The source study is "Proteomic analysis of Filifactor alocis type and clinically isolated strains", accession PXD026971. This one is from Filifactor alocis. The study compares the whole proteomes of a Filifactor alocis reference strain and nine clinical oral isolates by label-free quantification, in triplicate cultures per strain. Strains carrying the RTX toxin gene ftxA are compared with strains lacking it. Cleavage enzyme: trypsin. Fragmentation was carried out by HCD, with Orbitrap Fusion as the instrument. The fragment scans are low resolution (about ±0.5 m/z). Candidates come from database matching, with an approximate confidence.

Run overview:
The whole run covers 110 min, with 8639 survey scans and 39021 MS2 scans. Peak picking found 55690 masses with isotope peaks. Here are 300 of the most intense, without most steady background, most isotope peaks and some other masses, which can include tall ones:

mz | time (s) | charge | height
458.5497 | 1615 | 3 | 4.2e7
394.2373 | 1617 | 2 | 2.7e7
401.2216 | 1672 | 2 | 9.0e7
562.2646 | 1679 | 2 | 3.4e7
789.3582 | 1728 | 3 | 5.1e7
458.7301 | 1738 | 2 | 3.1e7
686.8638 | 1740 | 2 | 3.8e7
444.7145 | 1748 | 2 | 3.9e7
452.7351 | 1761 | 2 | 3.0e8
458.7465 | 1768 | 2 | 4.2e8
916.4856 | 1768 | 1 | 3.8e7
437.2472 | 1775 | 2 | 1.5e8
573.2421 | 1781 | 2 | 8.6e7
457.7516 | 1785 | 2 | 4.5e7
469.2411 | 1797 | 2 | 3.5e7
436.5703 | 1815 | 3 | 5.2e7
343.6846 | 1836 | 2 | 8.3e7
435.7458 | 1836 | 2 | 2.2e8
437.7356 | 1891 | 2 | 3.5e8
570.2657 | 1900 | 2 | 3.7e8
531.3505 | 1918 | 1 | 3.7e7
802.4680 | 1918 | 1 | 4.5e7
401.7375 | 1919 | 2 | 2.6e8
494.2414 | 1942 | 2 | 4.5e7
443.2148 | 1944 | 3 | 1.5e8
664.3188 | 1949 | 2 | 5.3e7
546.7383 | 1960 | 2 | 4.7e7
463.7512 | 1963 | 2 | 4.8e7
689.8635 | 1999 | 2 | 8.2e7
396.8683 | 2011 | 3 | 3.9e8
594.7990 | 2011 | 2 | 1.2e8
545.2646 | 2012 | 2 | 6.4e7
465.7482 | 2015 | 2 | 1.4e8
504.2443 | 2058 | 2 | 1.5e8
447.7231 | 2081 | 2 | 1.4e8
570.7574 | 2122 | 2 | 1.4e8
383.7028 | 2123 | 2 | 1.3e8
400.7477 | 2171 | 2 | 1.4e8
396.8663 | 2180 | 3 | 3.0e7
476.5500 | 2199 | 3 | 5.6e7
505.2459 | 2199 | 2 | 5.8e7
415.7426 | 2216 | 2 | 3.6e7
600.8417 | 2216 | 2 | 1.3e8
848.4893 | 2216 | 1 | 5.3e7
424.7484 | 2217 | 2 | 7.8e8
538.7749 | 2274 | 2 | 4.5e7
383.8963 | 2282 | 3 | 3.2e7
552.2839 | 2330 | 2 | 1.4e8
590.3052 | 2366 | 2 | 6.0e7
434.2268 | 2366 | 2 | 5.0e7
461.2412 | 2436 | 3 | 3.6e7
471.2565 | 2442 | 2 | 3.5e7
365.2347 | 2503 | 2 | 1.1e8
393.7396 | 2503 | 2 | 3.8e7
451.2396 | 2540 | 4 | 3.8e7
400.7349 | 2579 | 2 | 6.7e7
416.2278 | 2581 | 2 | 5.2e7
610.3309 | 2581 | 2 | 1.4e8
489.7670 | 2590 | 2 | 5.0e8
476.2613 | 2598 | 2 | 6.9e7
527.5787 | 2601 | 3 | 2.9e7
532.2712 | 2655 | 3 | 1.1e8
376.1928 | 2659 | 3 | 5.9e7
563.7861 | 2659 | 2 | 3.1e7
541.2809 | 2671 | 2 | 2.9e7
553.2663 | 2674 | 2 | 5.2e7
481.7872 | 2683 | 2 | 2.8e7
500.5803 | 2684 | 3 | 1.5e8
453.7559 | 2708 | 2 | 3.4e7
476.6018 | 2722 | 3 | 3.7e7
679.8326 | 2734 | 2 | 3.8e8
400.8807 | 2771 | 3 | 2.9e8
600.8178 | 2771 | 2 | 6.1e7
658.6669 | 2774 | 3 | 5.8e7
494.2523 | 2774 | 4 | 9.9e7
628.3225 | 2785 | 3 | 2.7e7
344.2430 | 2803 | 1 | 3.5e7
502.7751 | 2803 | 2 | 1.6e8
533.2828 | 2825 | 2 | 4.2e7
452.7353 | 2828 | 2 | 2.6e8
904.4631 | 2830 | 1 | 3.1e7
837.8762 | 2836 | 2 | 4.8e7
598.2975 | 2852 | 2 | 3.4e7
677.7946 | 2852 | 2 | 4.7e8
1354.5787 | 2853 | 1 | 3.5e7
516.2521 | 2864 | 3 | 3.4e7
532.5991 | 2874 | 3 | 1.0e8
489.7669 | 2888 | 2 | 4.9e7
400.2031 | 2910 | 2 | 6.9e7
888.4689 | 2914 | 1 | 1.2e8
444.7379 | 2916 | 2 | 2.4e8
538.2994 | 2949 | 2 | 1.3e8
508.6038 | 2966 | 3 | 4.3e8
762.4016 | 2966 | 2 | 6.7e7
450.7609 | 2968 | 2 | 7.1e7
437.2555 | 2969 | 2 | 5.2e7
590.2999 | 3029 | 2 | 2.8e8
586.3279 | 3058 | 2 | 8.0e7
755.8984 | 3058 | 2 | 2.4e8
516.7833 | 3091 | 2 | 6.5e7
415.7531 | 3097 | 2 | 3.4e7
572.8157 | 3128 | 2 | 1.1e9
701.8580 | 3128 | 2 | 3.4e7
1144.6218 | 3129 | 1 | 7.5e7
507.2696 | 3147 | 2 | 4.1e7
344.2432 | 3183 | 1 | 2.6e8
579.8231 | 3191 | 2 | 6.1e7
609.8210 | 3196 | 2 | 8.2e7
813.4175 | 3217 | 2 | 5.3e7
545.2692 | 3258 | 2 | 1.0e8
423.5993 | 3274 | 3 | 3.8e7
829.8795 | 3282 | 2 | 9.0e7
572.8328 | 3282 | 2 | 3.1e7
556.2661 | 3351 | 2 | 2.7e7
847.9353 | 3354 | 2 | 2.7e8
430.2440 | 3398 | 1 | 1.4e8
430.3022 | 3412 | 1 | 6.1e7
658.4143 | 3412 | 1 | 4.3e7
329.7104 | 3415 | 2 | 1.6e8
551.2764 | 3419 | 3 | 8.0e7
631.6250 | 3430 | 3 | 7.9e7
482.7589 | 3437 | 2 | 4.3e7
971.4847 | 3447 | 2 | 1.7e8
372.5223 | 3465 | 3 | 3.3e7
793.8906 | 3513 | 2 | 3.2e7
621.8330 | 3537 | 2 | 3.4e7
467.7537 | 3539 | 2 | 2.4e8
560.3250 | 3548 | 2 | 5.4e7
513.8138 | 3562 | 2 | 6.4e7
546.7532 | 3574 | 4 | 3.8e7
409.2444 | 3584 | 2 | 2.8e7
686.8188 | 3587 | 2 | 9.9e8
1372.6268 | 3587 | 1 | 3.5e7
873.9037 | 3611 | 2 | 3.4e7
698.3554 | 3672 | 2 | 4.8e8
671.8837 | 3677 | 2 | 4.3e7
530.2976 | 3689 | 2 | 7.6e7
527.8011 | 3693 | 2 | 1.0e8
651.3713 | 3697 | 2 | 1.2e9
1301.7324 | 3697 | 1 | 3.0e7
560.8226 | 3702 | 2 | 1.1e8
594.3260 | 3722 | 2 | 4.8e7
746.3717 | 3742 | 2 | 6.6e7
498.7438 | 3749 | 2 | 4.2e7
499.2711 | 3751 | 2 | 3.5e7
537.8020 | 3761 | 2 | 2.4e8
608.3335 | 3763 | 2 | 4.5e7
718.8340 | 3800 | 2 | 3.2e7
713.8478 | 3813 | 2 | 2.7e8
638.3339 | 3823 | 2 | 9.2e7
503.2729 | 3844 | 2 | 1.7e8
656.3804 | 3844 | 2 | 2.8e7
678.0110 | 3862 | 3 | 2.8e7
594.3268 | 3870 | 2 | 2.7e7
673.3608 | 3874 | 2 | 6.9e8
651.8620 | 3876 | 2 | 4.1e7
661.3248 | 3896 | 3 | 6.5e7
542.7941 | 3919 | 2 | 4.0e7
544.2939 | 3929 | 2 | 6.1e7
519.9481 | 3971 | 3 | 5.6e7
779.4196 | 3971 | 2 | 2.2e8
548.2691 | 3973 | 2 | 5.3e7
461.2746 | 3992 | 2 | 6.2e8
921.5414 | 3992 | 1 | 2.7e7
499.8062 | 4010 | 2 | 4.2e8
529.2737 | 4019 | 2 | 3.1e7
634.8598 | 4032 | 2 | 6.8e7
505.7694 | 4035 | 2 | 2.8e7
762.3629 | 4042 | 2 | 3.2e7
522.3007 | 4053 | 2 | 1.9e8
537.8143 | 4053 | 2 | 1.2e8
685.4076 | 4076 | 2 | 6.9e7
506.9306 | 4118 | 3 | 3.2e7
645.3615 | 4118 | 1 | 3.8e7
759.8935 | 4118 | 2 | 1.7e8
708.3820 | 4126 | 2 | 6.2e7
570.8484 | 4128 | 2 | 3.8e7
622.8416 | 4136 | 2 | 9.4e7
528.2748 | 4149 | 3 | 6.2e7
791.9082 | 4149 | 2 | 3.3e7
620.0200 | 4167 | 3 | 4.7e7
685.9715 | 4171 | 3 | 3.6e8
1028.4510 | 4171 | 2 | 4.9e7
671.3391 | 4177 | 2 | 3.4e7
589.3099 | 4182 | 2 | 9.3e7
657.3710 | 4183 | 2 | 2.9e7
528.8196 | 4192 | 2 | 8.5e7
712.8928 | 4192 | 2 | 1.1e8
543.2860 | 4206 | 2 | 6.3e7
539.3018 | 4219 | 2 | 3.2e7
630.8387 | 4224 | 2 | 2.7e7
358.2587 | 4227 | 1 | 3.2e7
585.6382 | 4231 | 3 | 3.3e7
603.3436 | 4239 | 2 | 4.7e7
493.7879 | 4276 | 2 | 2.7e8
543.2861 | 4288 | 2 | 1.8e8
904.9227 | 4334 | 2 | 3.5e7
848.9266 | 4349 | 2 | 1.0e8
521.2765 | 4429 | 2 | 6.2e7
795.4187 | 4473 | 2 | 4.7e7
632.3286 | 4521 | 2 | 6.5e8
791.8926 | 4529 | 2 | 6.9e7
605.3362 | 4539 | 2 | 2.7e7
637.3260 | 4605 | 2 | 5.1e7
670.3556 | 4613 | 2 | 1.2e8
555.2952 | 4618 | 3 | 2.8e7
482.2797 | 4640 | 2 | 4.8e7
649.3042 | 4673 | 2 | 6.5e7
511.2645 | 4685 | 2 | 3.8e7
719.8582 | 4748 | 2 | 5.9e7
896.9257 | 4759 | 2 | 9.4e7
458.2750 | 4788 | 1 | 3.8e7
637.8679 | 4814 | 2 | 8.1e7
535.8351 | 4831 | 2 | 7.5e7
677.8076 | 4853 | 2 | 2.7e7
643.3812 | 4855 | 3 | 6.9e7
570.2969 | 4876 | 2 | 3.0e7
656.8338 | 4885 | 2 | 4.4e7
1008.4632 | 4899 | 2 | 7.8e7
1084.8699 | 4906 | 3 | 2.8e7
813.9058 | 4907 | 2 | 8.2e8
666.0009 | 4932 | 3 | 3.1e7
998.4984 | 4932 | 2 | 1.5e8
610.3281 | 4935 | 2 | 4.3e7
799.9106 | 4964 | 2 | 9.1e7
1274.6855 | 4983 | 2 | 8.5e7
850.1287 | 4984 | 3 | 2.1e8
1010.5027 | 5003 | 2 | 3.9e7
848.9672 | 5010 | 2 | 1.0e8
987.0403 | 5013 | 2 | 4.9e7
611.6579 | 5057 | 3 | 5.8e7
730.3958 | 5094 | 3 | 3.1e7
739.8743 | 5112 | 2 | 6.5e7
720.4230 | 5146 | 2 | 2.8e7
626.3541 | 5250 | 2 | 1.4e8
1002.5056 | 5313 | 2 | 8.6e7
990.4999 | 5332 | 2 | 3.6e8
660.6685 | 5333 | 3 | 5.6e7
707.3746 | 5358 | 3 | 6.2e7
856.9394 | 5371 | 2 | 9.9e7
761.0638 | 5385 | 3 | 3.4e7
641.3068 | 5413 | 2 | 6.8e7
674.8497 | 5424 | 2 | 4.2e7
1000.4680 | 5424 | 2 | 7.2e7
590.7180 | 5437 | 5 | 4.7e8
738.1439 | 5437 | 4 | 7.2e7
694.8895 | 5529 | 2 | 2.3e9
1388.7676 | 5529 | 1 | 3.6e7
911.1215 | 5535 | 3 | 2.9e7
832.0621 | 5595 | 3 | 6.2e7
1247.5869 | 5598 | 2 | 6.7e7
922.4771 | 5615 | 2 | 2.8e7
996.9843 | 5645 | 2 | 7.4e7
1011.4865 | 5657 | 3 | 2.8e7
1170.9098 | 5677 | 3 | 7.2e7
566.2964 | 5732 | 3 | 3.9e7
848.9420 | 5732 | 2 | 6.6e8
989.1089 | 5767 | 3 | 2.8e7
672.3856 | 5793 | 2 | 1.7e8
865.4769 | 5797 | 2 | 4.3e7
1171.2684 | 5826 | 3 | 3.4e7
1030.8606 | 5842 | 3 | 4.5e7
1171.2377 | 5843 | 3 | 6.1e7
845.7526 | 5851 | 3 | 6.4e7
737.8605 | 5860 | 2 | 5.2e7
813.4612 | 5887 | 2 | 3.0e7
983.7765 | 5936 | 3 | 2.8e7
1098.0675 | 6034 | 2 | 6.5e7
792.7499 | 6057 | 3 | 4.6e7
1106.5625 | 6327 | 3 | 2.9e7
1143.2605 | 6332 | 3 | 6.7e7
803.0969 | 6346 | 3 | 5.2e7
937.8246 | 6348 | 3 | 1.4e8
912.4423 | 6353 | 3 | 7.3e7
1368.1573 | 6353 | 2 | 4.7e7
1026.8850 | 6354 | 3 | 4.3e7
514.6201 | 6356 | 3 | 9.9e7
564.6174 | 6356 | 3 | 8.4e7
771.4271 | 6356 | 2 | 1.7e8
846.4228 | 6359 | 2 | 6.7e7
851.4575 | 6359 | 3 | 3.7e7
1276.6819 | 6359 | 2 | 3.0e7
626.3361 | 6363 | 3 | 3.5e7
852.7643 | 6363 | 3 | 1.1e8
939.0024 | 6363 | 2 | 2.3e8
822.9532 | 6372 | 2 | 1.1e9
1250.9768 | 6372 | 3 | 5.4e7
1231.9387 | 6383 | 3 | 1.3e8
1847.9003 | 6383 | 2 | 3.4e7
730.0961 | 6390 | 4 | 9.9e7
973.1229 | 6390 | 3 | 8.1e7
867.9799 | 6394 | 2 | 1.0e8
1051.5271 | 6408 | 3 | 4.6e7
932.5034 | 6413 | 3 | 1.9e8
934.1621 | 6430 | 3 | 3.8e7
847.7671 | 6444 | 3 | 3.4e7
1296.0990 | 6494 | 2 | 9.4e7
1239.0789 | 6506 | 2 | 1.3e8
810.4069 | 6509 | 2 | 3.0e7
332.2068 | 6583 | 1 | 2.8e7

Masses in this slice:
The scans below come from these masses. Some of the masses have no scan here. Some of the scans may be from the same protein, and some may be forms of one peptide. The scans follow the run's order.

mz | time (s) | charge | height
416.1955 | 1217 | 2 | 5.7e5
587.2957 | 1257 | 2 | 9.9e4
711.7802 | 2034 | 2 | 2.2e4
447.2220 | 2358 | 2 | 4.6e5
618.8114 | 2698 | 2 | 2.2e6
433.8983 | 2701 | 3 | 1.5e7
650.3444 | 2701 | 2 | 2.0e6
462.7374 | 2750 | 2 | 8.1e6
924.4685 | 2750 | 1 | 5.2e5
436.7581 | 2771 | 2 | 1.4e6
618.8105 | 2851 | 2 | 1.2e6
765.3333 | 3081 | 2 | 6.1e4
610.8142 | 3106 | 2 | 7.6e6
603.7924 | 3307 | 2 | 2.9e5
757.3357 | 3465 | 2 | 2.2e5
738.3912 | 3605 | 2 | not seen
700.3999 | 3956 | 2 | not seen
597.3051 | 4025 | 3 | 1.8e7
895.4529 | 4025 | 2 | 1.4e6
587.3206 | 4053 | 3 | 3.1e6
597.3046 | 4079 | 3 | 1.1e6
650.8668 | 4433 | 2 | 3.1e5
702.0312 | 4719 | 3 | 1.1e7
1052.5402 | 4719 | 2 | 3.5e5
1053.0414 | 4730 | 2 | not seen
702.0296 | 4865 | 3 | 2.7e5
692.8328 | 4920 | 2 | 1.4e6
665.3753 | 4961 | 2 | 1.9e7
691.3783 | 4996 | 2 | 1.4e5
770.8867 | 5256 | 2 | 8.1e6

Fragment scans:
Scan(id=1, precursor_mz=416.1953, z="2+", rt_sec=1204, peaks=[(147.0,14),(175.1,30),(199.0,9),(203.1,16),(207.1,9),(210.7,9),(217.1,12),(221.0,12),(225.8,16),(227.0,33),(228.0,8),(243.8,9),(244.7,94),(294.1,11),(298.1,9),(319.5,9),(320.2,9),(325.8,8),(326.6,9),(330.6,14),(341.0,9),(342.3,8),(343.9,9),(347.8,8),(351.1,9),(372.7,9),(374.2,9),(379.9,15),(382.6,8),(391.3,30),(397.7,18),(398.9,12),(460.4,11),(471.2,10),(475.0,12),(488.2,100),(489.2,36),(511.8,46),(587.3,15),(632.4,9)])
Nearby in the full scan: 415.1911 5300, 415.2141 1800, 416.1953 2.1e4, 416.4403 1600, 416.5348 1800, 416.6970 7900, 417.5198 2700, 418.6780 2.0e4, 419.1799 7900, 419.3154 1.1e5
Matches: {"EDVPSER": 0.70}
From: Alpha-S1-casein (CSN1S1, P02662, Bos taurus), a common contaminant, if the peptide is right
Marked peaks: y1 175.1; y3 391.3; y4 488.2; y4²⁺ 244.7; y5 587.3; y3-NH3 374.2; y4-NH3 471.2; b2-H2O 227.0; a2 217.1; y4+i 489.2

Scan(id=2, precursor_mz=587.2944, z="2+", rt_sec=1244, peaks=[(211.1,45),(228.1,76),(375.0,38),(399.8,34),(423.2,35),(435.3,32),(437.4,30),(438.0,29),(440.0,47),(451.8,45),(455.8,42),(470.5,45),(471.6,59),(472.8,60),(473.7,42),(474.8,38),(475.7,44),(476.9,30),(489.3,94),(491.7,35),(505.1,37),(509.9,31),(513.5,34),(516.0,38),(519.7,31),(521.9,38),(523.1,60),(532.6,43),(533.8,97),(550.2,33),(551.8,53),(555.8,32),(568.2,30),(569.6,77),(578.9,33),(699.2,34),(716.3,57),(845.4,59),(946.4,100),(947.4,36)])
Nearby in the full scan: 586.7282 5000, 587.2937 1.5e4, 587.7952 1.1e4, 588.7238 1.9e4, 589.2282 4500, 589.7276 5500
Matches: {"LNTEQVNNGGK": 0.55}
From: Uncharacterized protein (HMPREF0389_00008, D6GR05), if the peptide is right
Marked peaks: y4 375.0; y5 489.3; y7 716.3; y8 845.4; y8²⁺ 423.2; y9 946.4; b2 228.1; b2-NH3 211.1; y9+i 947.4

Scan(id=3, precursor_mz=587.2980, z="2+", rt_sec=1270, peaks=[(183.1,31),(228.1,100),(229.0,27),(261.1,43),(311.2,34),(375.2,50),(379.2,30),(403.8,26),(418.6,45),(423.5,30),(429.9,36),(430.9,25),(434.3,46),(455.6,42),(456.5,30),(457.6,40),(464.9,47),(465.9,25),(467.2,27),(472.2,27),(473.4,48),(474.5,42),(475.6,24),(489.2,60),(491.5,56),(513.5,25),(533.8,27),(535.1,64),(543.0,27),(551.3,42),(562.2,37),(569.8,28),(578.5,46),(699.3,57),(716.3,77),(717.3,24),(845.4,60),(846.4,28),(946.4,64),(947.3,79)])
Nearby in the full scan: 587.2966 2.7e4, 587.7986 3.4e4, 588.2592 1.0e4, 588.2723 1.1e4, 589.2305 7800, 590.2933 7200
Matches: {"LNTEQVNNGGK": 0.90}
From: Uncharacterized protein (HMPREF0389_00008, D6GR05)
Marked peaks: y3 261.1; y4 375.2; y5 489.2; y7 716.3; y8 845.4; y8²⁺ 423.5; y9 946.4; b2 228.1; y5-NH3 472.2; b3-H2O 311.2; parent-H2O²⁺ 578.5; y7+i 717.3; y8+i 846.4

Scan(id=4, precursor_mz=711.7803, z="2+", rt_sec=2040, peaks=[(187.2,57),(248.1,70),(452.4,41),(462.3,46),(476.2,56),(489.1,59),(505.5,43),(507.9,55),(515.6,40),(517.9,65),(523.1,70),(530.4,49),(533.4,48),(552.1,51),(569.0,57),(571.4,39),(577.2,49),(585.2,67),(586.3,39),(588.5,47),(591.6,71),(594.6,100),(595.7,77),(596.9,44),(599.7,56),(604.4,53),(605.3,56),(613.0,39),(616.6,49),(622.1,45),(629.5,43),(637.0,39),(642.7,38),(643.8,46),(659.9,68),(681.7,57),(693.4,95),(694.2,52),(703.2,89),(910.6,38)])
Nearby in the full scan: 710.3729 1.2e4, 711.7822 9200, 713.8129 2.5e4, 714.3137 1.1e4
Matches: unidentified

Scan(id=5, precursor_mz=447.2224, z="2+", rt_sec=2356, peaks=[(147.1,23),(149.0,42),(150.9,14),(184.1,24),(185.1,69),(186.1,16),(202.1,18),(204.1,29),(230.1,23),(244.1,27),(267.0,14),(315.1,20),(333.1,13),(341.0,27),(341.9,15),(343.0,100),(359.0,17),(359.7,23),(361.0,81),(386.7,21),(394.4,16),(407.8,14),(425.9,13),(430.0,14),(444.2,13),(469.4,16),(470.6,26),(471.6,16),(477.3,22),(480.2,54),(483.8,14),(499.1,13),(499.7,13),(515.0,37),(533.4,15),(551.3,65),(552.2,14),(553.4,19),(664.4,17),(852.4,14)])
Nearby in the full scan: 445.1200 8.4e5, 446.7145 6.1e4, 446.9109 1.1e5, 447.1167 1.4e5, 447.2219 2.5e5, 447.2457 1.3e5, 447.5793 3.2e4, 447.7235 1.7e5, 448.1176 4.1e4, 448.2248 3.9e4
Matches: {"NDLAFEGK": 0.99}
From: Peptidase M16 inactive domain protein (HMPREF0389_00299, D6GRU3)
Marked peaks: y1 147.1; y2 204.1; y3 333.1; y4 480.2; y5 551.3; y6 664.4; b2 230.1; b3 343.0; a2 202.1; a3 or y3-H2O 315.1; y5+i 552.2

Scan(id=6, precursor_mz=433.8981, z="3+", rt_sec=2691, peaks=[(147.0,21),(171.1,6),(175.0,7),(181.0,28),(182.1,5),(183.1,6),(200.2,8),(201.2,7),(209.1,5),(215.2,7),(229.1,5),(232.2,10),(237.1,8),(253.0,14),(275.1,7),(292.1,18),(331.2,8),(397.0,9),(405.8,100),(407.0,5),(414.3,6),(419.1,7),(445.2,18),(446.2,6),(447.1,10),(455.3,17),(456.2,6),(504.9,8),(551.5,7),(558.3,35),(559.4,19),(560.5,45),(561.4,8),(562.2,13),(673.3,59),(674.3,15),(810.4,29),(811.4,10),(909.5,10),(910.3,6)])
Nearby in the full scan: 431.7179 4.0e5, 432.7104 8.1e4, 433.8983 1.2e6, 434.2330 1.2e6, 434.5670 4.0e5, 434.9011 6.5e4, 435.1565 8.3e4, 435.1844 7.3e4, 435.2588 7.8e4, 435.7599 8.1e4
Matches: {"YQVVHDLNVGR": 0.99}
From: Antioxidant, AhpC/TSA family (HMPREF0389_00768, D6GPZ4)
Marked peaks: y1 175.0; y2 232.2; y3 331.2; y4 445.2; y5 558.3; y6 673.3; y7 810.4; y7²⁺ 405.8; y8 909.5; y8²⁺ 455.3; y9²⁺ 504.9; b2 292.1; y2-NH3 215.2; b2-NH3 275.1; b7-H2O²⁺ 419.1; y6+i 674.3; y7+i 811.4; y8+i 910.3

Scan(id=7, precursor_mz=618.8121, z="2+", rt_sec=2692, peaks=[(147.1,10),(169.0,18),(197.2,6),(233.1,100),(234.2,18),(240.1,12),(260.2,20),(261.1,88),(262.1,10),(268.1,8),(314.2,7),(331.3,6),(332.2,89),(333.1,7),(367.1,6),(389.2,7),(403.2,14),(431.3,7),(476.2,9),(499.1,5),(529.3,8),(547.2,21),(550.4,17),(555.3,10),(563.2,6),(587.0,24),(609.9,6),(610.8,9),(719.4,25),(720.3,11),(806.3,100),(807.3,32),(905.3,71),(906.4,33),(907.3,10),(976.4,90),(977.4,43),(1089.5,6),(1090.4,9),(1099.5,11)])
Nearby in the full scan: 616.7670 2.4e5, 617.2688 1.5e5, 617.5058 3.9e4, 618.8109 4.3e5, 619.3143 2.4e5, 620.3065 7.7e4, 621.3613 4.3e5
Matches: {"M[Oxidation]LAVSGDASEIK": 0.99}
From: Antioxidant, AhpC/TSA family (HMPREF0389_00768, D6GPZ4)
Marked peaks: y1 147.1; y2 260.2; y3 389.2; y4 476.2; y5 547.2; y7 719.4; y8 806.3; y9 905.3; y10 976.4; y11 1089.5; b2 261.1; b3 332.2; b4 431.3; b11 1090.4; y5-H2O 529.3; b3-H2O 314.2; a2 233.1; a4 403.2; parent-H2O²⁺ 609.9; y7+i 720.3; y8+i 807.3; y9+i 906.4

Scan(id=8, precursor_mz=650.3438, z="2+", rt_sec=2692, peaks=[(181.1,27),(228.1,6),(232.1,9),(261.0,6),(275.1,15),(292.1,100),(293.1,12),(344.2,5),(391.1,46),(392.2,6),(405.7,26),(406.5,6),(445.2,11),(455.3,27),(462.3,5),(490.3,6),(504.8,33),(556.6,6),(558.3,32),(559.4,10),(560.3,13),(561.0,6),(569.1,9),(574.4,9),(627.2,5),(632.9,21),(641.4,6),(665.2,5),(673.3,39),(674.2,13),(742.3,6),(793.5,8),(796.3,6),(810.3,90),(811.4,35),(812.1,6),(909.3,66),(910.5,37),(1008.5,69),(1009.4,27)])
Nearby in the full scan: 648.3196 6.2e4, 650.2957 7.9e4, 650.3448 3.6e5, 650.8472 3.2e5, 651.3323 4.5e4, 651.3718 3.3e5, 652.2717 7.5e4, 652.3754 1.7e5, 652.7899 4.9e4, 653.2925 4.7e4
The same neutral mass as scan 6, at another charge and at about the same time. Recurring here: scan 6's y4, y5, y6, y7, y7²⁺, y8, y8²⁺ and y9²⁺.
Matches: {"YQVVHDLNVGR": 0.99}
From: Antioxidant, AhpC/TSA family (HMPREF0389_00768, D6GPZ4)
Marked peaks: y2 232.1; y4 445.2; y5 558.3; y6 673.3; y7 810.3; y7²⁺ 405.7; y8 909.3; y8²⁺ 455.3; y9 1008.5; y9²⁺ 504.8; y10²⁺ 569.1; b2 292.1; b3 391.1; b4 490.3; b5 627.2; b6 742.3; b2-NH3 275.1; a4 462.3; parent-H2O²⁺ 641.4; b3+i 392.2; y5+i 559.4; y6+i 674.2; y7+i 811.4; y8+i 910.5; y9+i 1009.4

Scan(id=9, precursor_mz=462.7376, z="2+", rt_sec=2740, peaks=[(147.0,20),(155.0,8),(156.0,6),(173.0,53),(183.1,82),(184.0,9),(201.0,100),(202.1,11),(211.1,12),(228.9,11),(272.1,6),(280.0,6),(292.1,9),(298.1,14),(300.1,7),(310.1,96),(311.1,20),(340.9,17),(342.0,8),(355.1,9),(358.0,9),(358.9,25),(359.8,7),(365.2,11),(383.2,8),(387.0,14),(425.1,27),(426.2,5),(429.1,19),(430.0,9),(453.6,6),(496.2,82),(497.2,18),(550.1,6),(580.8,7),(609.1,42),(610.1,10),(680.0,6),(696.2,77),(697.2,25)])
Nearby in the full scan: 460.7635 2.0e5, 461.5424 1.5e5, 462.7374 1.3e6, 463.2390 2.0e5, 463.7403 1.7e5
Matches: {"EVSLADYK": 0.95}
From: Antioxidant, AhpC/TSA family (HMPREF0389_00768, D6GPZ4)
Marked peaks: y1 147.0; y2 310.1; y3 425.1; y4 496.2; y5 609.1; y6 696.2; b2 228.9; b4 429.1; y2-H2O 292.1; b2-H2O 211.1; b3-H2O 298.1; a2 201.0; parent-H2O²⁺ 453.6; y3+i 426.2; y4+i 497.2; y5+i 610.1; y6+i 697.2

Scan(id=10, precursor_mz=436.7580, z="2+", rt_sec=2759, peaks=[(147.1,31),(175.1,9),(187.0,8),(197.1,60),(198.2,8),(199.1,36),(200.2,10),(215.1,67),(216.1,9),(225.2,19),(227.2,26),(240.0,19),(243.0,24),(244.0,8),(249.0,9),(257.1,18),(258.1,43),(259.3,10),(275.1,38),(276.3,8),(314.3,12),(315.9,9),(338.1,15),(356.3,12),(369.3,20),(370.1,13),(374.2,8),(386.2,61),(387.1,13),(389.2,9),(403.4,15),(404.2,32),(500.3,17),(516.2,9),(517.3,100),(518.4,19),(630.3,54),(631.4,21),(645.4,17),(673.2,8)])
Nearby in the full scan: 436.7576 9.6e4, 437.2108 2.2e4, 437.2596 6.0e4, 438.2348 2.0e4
Matches: {"ELLLEQK": 0.85}
Marked peaks: y1 147.1; y2 275.1; y3 404.2; y4 517.3; y5 630.3; b2 243.0; b3 356.3; y2-H2O 257.1; y2-NH3 258.1; y3-H2O 386.2; y4-NH3 500.3; b2-H2O 225.2; a2 215.1; y3-H2O+i 387.1; y4+i 518.4; y5+i 631.4

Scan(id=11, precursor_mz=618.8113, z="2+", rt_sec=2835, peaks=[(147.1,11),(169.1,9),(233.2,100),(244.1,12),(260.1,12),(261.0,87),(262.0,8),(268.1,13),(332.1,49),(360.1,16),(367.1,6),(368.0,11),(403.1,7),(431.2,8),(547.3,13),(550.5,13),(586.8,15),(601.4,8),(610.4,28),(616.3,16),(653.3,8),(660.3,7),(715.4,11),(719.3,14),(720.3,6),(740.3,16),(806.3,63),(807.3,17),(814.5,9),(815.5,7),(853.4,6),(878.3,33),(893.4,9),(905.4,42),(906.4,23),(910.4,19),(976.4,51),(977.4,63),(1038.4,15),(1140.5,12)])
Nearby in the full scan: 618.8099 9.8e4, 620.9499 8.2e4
Same precursor as scan 7, but 2 min later. Shared peaks include scan 7's b4, y1, y2, y5, y7, y8, y9 and y10.
Matches: {"M[Oxidation]LAVSGDASEIK": 0.99}
From: Antioxidant, AhpC/TSA family (HMPREF0389_00768, D6GPZ4)
Marked peaks: y1 147.1; y2 260.1; y5 547.3; y7 719.3; y7²⁺ 360.1; y8 806.3; y9 905.4; y10 976.4; b2 261.0; b3 332.1; b4 431.2; b10 977.4; b2-NH3 244.1; a2 233.2; a4 403.1; y7+i 720.3; y8+i 807.3; y9+i 906.4

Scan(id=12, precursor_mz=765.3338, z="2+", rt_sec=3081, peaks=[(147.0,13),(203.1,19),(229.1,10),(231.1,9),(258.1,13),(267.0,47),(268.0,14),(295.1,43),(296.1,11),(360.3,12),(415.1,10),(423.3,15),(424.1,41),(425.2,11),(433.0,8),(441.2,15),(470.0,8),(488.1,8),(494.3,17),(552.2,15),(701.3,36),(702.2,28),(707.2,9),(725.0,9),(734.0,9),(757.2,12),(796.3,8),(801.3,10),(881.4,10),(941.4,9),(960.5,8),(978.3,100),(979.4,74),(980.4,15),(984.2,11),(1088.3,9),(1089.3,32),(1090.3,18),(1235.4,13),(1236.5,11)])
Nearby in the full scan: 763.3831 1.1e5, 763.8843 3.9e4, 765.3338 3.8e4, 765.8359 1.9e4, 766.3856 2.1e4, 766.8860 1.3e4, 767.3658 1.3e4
Matches: {"M[Oxidation]FEQPNGTDAFEK": 0.99}
From: Peptidase M16 inactive domain protein (HMPREF0389_00299, D6GRU3)
Marked peaks: y1 147.0; y3 423.3; y4 494.3; y8 881.4; y8²⁺ 441.2; y9 978.3; y11 1235.4; b2 295.1; b3 424.1; b4 552.2; y2-H2O 258.1; y9-H2O 960.5; a2 267.0; b3+i 425.2; y9+i 979.4

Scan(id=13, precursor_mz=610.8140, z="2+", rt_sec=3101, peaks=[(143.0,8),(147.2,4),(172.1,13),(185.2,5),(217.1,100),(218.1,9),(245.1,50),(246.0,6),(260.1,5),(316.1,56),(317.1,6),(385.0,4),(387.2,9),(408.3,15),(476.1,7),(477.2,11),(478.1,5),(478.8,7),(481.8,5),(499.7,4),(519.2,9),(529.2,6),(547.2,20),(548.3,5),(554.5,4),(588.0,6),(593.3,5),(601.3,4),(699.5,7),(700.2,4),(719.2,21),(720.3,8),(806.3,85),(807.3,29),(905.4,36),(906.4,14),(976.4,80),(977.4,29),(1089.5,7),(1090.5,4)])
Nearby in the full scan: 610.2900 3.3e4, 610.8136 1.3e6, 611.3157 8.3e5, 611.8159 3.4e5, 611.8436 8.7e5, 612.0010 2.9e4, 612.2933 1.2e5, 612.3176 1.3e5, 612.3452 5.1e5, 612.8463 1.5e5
Relative to scan 11, the neutral mass is about 15.99 Da lighter. The peaks in common include scan 11's y1, y2, y5, y7, y8, y9 and y10. Moved by the same mass: scan 11's b2 to 245.1, b3 to 316.1.
Matches: {"MLAVSGDASEIK": 0.99}
From: Antioxidant, AhpC/TSA family (HMPREF0389_00768, D6GPZ4)
Marked peaks: y1 147.2; y2 260.1; y4 476.1; y5 547.2; y7 719.2; y8 806.3; y9 905.4; y10 976.4; y11 1089.5; b2 245.1; b3 316.1; y5-H2O 529.2; a2 217.1; a4 387.2; y5+i 548.3; y7+i 720.3; y8+i 807.3; y9+i 906.4; y10+i 977.4; y11+i 1090.5

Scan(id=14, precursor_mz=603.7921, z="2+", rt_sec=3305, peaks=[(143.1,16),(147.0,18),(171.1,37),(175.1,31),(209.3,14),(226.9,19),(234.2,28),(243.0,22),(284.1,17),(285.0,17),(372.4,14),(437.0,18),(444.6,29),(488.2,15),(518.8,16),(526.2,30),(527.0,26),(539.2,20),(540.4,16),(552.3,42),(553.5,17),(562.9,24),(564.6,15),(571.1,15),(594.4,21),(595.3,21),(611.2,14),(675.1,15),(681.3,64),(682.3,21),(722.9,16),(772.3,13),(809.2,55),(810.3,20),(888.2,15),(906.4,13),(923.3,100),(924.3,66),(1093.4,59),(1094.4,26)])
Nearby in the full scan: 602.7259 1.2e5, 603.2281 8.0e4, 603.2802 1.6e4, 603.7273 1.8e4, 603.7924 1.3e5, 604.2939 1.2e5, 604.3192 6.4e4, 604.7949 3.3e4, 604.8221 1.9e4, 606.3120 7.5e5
Matches: {"IGLNQEDFDR": 0.99}
From: Peptidase M16 inactive domain protein (HMPREF0389_00299, D6GRU3)
Marked peaks: y1 175.1; y3 437.0; y4 552.3; y5 681.3; y6 809.2; y7 923.3; y8²⁺ 518.8; y9 1093.4; b2 171.1; b3 284.1; b5 526.2; a2 143.1; y5+i 682.3; y6+i 810.3; y7+i 924.3; y9+i 1094.4

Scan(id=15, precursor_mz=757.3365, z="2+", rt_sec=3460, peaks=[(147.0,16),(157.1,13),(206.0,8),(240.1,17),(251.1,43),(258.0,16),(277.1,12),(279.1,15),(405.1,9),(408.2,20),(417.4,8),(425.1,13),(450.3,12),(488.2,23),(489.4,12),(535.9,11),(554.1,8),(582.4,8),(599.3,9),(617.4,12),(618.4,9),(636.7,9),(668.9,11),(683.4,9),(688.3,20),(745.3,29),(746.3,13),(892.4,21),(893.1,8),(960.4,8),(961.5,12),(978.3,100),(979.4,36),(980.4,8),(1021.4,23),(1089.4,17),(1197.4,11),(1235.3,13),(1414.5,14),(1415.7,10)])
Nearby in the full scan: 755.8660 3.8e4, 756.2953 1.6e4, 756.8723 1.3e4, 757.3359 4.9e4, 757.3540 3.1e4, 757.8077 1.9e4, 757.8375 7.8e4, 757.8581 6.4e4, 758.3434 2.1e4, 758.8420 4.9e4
Relative to scan 12, the neutral mass is about 15.99 Da lighter. Recurring here: scan 12's y1, y9 and y11. Moved by the same mass: scan 12's b2 to 279.1, b3 to 408.2, b4 to 535.9.
Matches: {"MFEQPNGTDAFEK": 0.90}
From: Peptidase M16 inactive domain protein (HMPREF0389_00299, D6GRU3)
Marked peaks: y1 147.0; y9 978.3; y11 1235.3; b2 279.1; b3 408.2; b4 535.9; y2-H2O 258.0; y3-H2O 405.1; y9-H2O 960.4; y10-NH3 1089.4; a2 251.1; y9+i 979.4

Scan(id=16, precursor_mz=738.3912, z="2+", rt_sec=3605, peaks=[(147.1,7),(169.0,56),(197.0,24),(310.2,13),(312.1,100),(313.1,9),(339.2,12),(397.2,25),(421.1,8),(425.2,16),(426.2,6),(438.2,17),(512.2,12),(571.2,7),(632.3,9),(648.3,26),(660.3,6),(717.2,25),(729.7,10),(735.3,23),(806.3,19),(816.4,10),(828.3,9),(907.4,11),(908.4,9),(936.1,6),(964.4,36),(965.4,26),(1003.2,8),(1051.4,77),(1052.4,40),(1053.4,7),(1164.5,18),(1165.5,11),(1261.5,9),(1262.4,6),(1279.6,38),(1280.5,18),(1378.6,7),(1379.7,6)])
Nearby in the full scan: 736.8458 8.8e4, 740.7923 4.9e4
Matches: unidentified

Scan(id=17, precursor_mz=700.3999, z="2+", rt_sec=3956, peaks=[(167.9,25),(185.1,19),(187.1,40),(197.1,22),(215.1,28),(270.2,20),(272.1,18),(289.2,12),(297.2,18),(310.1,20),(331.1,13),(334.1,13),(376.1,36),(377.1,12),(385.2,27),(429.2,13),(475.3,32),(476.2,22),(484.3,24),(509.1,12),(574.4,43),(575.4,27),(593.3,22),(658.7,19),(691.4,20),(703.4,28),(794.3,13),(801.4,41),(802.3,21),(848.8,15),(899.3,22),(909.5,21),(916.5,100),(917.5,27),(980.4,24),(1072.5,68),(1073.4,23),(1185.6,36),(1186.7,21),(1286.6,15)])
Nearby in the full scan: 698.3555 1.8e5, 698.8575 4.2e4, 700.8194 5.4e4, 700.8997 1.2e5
Matches: no reliable match

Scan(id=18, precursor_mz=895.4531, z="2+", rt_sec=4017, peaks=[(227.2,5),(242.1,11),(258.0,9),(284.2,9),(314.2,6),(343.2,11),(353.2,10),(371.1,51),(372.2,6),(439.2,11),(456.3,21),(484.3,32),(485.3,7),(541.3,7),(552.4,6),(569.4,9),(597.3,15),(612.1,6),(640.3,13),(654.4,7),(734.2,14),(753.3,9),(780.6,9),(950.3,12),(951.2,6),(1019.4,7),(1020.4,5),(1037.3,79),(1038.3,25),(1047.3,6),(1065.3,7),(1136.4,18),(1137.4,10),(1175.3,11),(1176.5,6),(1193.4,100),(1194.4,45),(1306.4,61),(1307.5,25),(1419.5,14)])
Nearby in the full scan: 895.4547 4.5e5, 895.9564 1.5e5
Matches: {"IGAEILGVSTDSEFSHK": 0.99}
From: Antioxidant, AhpC/TSA family (HMPREF0389_00768, D6GPZ4)
Marked peaks: y2 284.2; y6 734.2; y8 950.3; y9 1037.3; y10 1136.4; y11 1193.4; y12 1306.4; b3 242.1; b5 484.3; b7 654.4; b8 753.3; y9-H2O 1019.4; y11-H2O 1175.3; a4 343.2; a5 456.3; y3-H2O or b4-H2O 353.2; y3 or b4 371.1; b6 or y11²⁺ 597.3; y13 or b14 1419.5; b5+i 485.3; y8+i 951.2; y9-H2O+i 1020.4; y9+i 1038.3; y10+i 1137.4; y11-H2O+i 1176.5; y11+i 1194.4; y12+i 1307.5

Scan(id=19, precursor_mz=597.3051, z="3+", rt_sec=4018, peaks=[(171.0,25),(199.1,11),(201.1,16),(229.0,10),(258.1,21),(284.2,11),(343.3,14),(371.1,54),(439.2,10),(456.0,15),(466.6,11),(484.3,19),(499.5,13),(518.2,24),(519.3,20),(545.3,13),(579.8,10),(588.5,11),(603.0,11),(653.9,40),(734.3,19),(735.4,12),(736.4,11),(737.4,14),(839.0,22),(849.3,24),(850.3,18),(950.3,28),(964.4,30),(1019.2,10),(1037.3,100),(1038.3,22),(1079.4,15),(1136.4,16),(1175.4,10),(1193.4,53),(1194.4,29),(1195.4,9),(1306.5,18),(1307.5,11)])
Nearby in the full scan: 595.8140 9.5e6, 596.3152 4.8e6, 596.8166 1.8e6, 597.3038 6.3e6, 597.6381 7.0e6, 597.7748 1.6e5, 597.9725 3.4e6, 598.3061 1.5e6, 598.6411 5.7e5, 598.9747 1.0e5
Same neutral mass as scan 18, at another charge and at about the same time. Recurring here: that scan's b5, y2, y6, y8, y9, y10, y11 and y12.
Matches: {"IGAEILGVSTDSEFSHK": 0.99}
From: Antioxidant, AhpC/TSA family (HMPREF0389_00768, D6GPZ4)
Marked peaks: y2 284.2; y4 518.2; y6 734.3; y7 849.3; y8 950.3; y9 1037.3; y10 1136.4; y11 1193.4; y12 1306.5; y12²⁺ 653.9; y16²⁺ 839.0; b2 171.0; b5 484.3; y8-H2O²⁺ 466.6; y11-H2O 1175.4; y3 or b4 371.1; y9+i 1038.3; y11+i 1194.4; y12+i 1307.5

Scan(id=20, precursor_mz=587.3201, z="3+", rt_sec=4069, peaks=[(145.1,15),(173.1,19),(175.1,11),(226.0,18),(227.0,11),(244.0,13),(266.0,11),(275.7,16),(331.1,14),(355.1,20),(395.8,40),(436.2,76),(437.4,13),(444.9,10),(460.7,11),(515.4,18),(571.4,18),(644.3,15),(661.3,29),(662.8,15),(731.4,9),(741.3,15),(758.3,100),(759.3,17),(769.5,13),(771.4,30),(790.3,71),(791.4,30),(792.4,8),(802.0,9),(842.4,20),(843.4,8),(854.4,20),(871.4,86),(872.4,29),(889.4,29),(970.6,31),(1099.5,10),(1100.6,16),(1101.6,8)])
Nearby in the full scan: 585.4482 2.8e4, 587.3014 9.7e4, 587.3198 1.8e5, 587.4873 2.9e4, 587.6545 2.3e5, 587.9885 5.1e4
Matches: {"HQGLPQEVLNENLLR": 0.99}
From: Alpha-S1-casein (CSN1S1, P02662, Bos taurus), a common contaminant
Marked peaks: y1 175.1; y4 515.4; y5 644.3; y6 758.3; y7 871.4; y8 970.6; y9 1099.5; y11²⁺ 662.8; b2 266.0; b6 661.3; b6²⁺ 331.1; b7 790.3; b7²⁺ 395.8; b8 889.4; y6-NH3 741.3; y7-NH3 854.4; b4 or y7²⁺ 436.2; y6+i 759.3; b7+i 791.4; y7+i 872.4

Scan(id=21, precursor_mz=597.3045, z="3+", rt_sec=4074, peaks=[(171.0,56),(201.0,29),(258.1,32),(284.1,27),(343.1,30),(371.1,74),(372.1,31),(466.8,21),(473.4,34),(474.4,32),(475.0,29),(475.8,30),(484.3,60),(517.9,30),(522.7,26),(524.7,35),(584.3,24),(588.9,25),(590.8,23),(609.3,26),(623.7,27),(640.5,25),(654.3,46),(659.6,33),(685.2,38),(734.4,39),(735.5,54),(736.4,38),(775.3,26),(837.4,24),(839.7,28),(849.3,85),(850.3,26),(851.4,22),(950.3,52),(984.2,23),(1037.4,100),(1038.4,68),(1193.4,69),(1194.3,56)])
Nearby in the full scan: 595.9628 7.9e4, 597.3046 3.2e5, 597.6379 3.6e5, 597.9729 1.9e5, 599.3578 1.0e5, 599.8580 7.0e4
The same neutral mass as scan 18, in a different charge state. The peaks in common include scan 18's b5, b7, y2, y6, y8, y9 and y11.
Matches: {"IGAEILGVSTDSEFSHK": 0.99}
From: Antioxidant, AhpC/TSA family (HMPREF0389_00768, D6GPZ4)
Marked peaks: y2 284.1; y6 734.4; y7 849.3; y8 950.3; y8²⁺ 475.8; y9 1037.4; y11 1193.4; y14²⁺ 775.3; b2 171.0; b5 484.3; b7 654.3; y8-H2O²⁺ 466.8; y3 or b4 371.1; y7+i 850.3; y9+i 1038.4; y11+i 1194.3

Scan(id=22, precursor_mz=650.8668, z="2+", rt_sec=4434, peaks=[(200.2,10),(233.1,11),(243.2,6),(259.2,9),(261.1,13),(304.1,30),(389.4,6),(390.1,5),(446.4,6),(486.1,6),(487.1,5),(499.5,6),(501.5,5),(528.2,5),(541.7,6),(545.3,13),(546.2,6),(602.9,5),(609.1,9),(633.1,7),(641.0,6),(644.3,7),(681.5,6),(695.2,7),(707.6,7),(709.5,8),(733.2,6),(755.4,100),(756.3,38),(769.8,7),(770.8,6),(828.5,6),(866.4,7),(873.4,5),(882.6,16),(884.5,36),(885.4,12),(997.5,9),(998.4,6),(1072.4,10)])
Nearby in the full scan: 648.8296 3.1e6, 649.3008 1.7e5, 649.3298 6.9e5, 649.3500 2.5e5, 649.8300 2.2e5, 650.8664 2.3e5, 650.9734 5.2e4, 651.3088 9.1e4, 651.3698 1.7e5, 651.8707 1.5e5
Matches: {"GVFLEPIPSSVR": 0.90}
From: Uncharacterized protein (HMPREF0389_00008, D6GR05)
Marked peaks: y5 545.3; y7 755.4; y8 884.5; y9 997.5; b3 304.1; b5 546.2; y8-H2O 866.4; y8+i 885.4; y9+i 998.4

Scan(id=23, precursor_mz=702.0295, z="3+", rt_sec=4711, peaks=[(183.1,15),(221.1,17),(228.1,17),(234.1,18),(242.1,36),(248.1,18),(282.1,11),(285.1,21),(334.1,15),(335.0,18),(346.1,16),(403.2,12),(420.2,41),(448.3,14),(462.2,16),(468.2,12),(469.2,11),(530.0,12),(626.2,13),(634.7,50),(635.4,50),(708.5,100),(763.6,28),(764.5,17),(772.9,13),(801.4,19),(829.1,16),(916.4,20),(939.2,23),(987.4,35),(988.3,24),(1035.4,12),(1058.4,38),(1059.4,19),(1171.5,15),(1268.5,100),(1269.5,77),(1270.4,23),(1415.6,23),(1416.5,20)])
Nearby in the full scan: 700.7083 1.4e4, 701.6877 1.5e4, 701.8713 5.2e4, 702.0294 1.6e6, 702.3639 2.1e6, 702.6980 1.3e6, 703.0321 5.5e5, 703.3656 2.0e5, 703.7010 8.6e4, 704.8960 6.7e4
Matches: {"GGIGYLQFPLAADTTHEVSK": 0.99}
From: Antioxidant, AhpC/TSA family (HMPREF0389_00768, D6GPZ4)
Marked peaks: y2 234.1; y4 462.2; y7 801.4; y8 916.4; y9 987.4; y10 1058.4; y10²⁺ 530.0; y11 1171.5; y12 1268.5; y12²⁺ 634.7; y13 1415.6; y13²⁺ 708.5; y14²⁺ 772.9; y15²⁺ 829.1; y17²⁺ 939.2; b3 228.1; b4 285.1; b5 448.3; a5 420.2; y9+i 988.3; y10+i 1059.4; y12+i 1269.5; y13+i 1416.5

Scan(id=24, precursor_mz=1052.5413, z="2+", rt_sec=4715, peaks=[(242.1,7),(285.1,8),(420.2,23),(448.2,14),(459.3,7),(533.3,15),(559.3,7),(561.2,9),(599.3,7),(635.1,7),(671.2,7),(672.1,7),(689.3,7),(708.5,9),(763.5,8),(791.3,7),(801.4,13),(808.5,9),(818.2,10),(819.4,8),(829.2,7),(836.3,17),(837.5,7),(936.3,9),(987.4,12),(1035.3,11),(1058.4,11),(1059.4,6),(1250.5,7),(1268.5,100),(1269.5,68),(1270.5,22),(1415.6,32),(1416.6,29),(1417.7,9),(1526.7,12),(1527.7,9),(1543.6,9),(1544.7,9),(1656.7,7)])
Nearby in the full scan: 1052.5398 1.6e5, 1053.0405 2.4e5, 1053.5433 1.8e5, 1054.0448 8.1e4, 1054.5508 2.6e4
The same neutral mass as scan 23, at another charge and at about the same time. The peaks in common include scan 23's y7, y9, y10, y12, y12²⁺, y13, y13²⁺ and y15²⁺.
Matches: {"GGIGYLQFPLAADTTHEVSK": 0.99}
From: Antioxidant, AhpC/TSA family (HMPREF0389_00768, D6GPZ4)
Marked peaks: y5 599.3; y7 801.4; y9 987.4; y10 1058.4; y12 1268.5; y12²⁺ 635.1; y13 1415.6; y13²⁺ 708.5; y14 1543.6; y15 1656.7; y15²⁺ 829.2; b4 285.1; b5 448.2; b6 561.2; b7 689.3; b8 836.3; y12-H2O 1250.5; y14-NH3 1526.7; y14-H2O²⁺ 763.5; b7-H2O 671.2; b8-H2O 818.2; a5 420.2; a6 533.3; a8 808.5; b8+i 837.5; y10+i 1059.4; y12+i 1269.5; y13+i 1416.6; y14-NH3+i 1527.7; y14+i 1544.7

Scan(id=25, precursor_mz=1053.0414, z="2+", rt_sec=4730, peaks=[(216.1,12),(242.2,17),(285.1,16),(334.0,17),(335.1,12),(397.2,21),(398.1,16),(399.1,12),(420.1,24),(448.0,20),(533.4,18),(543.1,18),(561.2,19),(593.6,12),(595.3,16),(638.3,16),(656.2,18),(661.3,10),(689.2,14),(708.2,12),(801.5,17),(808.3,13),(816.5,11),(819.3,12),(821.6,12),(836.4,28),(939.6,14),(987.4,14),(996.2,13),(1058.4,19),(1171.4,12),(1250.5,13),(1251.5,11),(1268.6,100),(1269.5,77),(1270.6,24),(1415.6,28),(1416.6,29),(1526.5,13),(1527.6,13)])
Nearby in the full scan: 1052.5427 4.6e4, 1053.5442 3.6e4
Matches: {"GGIGYLQFPLAADTTHEVSK at M+1": 0.99}
From: Antioxidant, AhpC/TSA family (HMPREF0389_00768, D6GPZ4)
Marked peaks: y7 801.5; y9 987.4; y10 1058.4; y11 1171.4; y12 1268.6; y13 1415.6; y13²⁺ 708.2; b4 285.1; b5 448.0; b6 561.2; b7 689.2; b8 836.4; y2-H2O 216.1; y12-H2O 1250.5; b6-H2O 543.1; b8-NH3 819.3; a5 420.1; a7 661.3; a8 808.3; y12+i 1269.5; y13+i 1416.6

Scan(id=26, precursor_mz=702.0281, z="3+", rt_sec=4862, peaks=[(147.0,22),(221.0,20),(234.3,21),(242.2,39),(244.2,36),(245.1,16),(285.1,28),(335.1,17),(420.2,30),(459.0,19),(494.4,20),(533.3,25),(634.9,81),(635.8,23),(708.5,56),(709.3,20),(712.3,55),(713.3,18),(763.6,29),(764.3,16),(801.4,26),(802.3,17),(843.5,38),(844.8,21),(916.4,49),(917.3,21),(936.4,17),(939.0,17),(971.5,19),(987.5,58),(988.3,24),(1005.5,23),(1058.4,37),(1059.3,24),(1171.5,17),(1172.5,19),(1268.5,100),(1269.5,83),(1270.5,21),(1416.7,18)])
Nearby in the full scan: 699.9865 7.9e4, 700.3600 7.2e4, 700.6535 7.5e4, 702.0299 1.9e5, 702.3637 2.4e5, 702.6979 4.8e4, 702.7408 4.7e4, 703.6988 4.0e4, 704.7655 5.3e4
Same precursor as scan 23, but 3 min later. Shared peaks include scan 23's y8, y9, y10, y11, y12, y12²⁺, y13²⁺ and y17²⁺.
Matches: {"GGIGYLQFPLAADTTHEVSK": 0.99}
From: Antioxidant, AhpC/TSA family (HMPREF0389_00768, D6GPZ4)
Marked peaks: y1 147.0; y7 801.4; y8 916.4; y8²⁺ 459.0; y9 987.5; y9²⁺ 494.4; y10 1058.4; y11 1171.5; y12 1268.5; y12²⁺ 634.9; y13²⁺ 708.5; y17²⁺ 939.0; b4 285.1; b18²⁺ 936.4; a6 533.3; y7+i 802.3; y8+i 917.3; y9+i 988.3; y10+i 1059.3; y12+i 1269.5

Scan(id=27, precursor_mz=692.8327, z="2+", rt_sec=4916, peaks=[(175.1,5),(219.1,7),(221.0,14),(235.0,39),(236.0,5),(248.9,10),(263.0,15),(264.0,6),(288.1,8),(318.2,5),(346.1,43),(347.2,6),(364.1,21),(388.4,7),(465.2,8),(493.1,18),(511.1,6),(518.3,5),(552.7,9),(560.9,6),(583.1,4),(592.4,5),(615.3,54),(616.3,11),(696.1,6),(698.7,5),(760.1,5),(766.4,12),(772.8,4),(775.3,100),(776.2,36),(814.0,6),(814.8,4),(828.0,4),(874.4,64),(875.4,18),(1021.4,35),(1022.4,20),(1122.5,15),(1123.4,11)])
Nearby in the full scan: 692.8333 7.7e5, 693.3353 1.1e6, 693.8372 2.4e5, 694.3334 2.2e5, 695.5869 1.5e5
Matches: {"DFTFVC[Carbamidomethyl]PTEIR": 0.99}
From: Antioxidant, AhpC/TSA family (HMPREF0389_00768, D6GPZ4)
Marked peaks: y1 175.1; y2 288.1; y4 518.3; y5 615.3; y6 775.3; y6²⁺ 388.4; y7 874.4; y8 1021.4; y9 1122.5; b2 263.0; b3 364.1; b4 511.1; y9-H2O²⁺ 552.7; b3-H2O 346.1; b4-H2O 493.1; a2 235.0; y5+i 616.3; y6+i 776.2; y7+i 875.4; y8+i 1022.4; y9+i 1123.4

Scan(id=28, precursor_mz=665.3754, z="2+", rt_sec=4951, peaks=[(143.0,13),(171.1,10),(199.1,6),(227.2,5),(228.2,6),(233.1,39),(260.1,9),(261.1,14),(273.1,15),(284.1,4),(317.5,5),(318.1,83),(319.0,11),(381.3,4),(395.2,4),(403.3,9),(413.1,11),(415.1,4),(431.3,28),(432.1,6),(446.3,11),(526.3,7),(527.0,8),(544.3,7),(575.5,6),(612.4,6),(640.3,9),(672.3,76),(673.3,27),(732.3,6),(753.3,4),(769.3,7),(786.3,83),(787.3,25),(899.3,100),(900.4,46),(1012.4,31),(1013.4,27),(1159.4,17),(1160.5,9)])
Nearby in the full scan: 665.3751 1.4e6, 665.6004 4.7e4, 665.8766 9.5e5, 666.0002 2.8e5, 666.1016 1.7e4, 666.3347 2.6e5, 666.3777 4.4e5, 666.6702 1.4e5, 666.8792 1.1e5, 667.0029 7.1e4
Matches: {"GLFIINPEGELK": 0.99}
From: Antioxidant, AhpC/TSA family (HMPREF0389_00768, D6GPZ4)
Marked peaks: y2 260.1; y4 446.3; y6 672.3; y7 786.3; y8 899.3; y9 1012.4; y10 1159.4; b2 171.1; b3 318.1; b4 431.3; b5 544.3; y7-NH3 769.3; b4-H2O 413.1; b5-H2O 526.3; b6-H2O 640.3; a2 143.0; a4 403.3; b4+i 432.1; y6+i 673.3; y7+i 787.3; y8+i 900.4; y10+i 1160.5

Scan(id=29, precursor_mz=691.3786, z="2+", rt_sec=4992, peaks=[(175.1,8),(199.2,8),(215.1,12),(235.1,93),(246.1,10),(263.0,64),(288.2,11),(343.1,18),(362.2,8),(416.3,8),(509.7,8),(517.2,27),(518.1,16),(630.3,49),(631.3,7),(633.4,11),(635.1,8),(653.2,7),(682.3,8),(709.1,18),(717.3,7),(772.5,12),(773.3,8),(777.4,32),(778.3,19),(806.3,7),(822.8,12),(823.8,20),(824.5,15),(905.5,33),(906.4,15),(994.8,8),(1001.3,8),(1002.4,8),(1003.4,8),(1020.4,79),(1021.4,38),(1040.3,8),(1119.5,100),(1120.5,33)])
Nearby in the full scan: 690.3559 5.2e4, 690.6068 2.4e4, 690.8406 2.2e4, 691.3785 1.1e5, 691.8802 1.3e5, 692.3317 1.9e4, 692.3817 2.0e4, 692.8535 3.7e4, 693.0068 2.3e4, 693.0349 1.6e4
Matches: {"YVVDQFITQLR": 0.99}
From: Uncharacterized protein (HMPREF0389_00008, D6GR05)
Marked peaks: y1 175.1; y2 288.2; y3 416.3; y4 517.2; y5 630.3; y6 777.4; y7 905.5; y8 1020.4; y9 1119.5; b2 263.0; b3 362.2; a2 235.1; parent-H2O²⁺ 682.3; y5+i 631.3; y6+i 778.3; y7+i 906.4; y8+i 1021.4; y9+i 1120.5

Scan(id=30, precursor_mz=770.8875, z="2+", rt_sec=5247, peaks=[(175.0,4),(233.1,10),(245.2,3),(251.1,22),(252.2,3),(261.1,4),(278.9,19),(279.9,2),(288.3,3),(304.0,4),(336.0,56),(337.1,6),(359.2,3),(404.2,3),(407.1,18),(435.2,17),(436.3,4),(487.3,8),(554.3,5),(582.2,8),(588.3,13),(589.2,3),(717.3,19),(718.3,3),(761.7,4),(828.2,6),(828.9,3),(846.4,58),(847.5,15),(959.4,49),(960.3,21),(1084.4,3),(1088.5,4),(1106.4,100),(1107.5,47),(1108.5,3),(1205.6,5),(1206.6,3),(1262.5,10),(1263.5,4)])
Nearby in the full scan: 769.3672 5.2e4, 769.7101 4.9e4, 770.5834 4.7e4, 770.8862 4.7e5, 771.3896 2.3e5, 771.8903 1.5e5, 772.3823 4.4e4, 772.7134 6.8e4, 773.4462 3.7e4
Matches: {"DYGVFIEETGAALR": 0.99}
From: Antioxidant, AhpC/TSA family (HMPREF0389_00768, D6GPZ4)
Marked peaks: y1 175.0; y2 288.3; y3 359.2; y5 487.3; y6 588.3; y7 717.3; y8 846.4; y9 959.4; y10 1106.4; y11 1205.6; y12 1262.5; b2 278.9; b3 336.0; b4 435.2; b5 582.2; y8-H2O 828.2; y10-H2O 1088.5; b2-H2O 261.1; a2 251.1; a4 407.1; a5 554.3; parent-H2O²⁺ 761.7; b4+i 436.3; y6+i 589.2; y7+i 718.3; y8+i 847.5; y9+i 960.3; y10+i 1107.5; y11+i 1206.6; y12+i 1263.5

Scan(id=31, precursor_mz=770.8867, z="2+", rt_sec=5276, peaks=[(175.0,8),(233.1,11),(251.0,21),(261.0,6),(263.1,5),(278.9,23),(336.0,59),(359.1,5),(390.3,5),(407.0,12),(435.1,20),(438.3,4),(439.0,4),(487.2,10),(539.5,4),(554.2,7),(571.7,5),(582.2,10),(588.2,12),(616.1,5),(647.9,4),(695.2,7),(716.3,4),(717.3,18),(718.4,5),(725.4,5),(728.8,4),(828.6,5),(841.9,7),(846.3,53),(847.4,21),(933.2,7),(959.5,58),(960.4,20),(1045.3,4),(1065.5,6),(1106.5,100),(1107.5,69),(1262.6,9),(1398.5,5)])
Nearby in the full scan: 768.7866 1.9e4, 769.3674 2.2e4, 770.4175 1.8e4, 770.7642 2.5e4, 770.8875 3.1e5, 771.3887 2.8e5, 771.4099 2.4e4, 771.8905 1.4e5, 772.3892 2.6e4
Same precursor as scan 30 and at about the same time. Recurring here: that scan's y3, y5, y6, y7, y8, y9, y10 and y12.
Matches: {"DYGVFIEETGAALR": 0.99}
From: Antioxidant, AhpC/TSA family (HMPREF0389_00768, D6GPZ4)
Marked peaks: y1 175.0; y3 359.1; y5 487.2; y6 588.2; y7 717.3; y8 846.3; y9 959.5; y10 1106.5; y12 1262.6; b2 278.9; b3 336.0; b4 435.1; b5 582.2; b6 695.2; b2-H2O 261.0; a2 251.0; a4 407.0; a5 554.2; y7+i 718.4; y8+i 847.4; y9+i 960.4; y10+i 1107.5

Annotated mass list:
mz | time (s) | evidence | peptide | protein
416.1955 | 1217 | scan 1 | EDVPSER (uncertain) | CSN1S1 of Bos taurus, a contaminant, if the peptide is right
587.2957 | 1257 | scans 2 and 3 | LNTEQVNNGGK | Uncharacterized protein (D6GR05)
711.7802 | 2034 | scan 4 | unassigned | -
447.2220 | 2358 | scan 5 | NDLAFEGK | Peptidase M16 inactive domain protein (D6GRU3)
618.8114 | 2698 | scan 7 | M[Oxidation]LAVSGDASEIK | Antioxidant, AhpC/TSA family (D6GPZ4)
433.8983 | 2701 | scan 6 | YQVVHDLNVGR | Antioxidant, AhpC/TSA family (D6GPZ4)
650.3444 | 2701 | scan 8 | YQVVHDLNVGR | Antioxidant, AhpC/TSA family (D6GPZ4)
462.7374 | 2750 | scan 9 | EVSLADYK | Antioxidant, AhpC/TSA family (D6GPZ4)
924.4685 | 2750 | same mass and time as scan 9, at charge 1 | EVSLADYK | Antioxidant, AhpC/TSA family (D6GPZ4)
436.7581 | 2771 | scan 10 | ELLLEQK | -
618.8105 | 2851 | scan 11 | M[Oxidation]LAVSGDASEIK | Antioxidant, AhpC/TSA family (D6GPZ4)
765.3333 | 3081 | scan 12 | M[Oxidation]FEQPNGTDAFEK | Peptidase M16 inactive domain protein (D6GRU3)
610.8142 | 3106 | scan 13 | MLAVSGDASEIK | Antioxidant, AhpC/TSA family (D6GPZ4)
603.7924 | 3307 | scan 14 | IGLNQEDFDR | Peptidase M16 inactive domain protein (D6GRU3)
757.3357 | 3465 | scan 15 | MFEQPNGTDAFEK | Peptidase M16 inactive domain protein (D6GRU3)
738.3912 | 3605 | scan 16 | unassigned | -
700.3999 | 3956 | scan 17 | unassigned | -
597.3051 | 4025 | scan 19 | IGAEILGVSTDSEFSHK | Antioxidant, AhpC/TSA family (D6GPZ4)
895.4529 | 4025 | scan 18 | IGAEILGVSTDSEFSHK | Antioxidant, AhpC/TSA family (D6GPZ4)
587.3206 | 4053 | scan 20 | HQGLPQEVLNENLLR | CSN1S1 of Bos taurus, a contaminant
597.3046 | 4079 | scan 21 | IGAEILGVSTDSEFSHK | Antioxidant, AhpC/TSA family (D6GPZ4)
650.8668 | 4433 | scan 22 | GVFLEPIPSSVR | Uncharacterized protein (D6GR05)
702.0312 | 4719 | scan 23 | GGIGYLQFPLAADTTHEVSK | Antioxidant, AhpC/TSA family (D6GPZ4)
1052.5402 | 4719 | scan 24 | GGIGYLQFPLAADTTHEVSK | Antioxidant, AhpC/TSA family (D6GPZ4)
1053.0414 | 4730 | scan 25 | GGIGYLQFPLAADTTHEVSK at M+1 | Antioxidant, AhpC/TSA family (D6GPZ4)
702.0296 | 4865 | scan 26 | GGIGYLQFPLAADTTHEVSK | Antioxidant, AhpC/TSA family (D6GPZ4)
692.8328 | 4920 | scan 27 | DFTFVC[Carbamidomethyl]PTEIR | Antioxidant, AhpC/TSA family (D6GPZ4)
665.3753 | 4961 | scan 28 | GLFIINPEGELK | Antioxidant, AhpC/TSA family (D6GPZ4)
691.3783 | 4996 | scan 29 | YVVDQFITQLR | Uncharacterized protein (D6GR05)
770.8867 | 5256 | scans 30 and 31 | DYGVFIEETGAALR | Antioxidant, AhpC/TSA family (D6GPZ4)

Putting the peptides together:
- Scans 3, 22 and 29: 3 peptides of Uncharacterized protein (HMPREF0389_00008, D6GR05). These scans cover residues 153-174 and 246-257 of its 257 residues. Scan 2 may belong here too.
- Scans 5, 12, 14 and 15: 3 peptides of Peptidase M16 inactive domain protein (HMPREF0389_00299, D6GRU3). These scans cover residues 74-86, 225-232 and 351-360 of its 430 residues.
- Scans 6, 7, 8, 9, 11, 13, 18, 19, 21, 23, 24, 25, 26, 27, 28, 30 and 31: 8 peptides of Antioxidant, AhpC/TSA family (HMPREF0389_00768, D6GPZ4). These scans cover residues 15-34, 46-56, 68-84 and 94-150 of its 179 residues.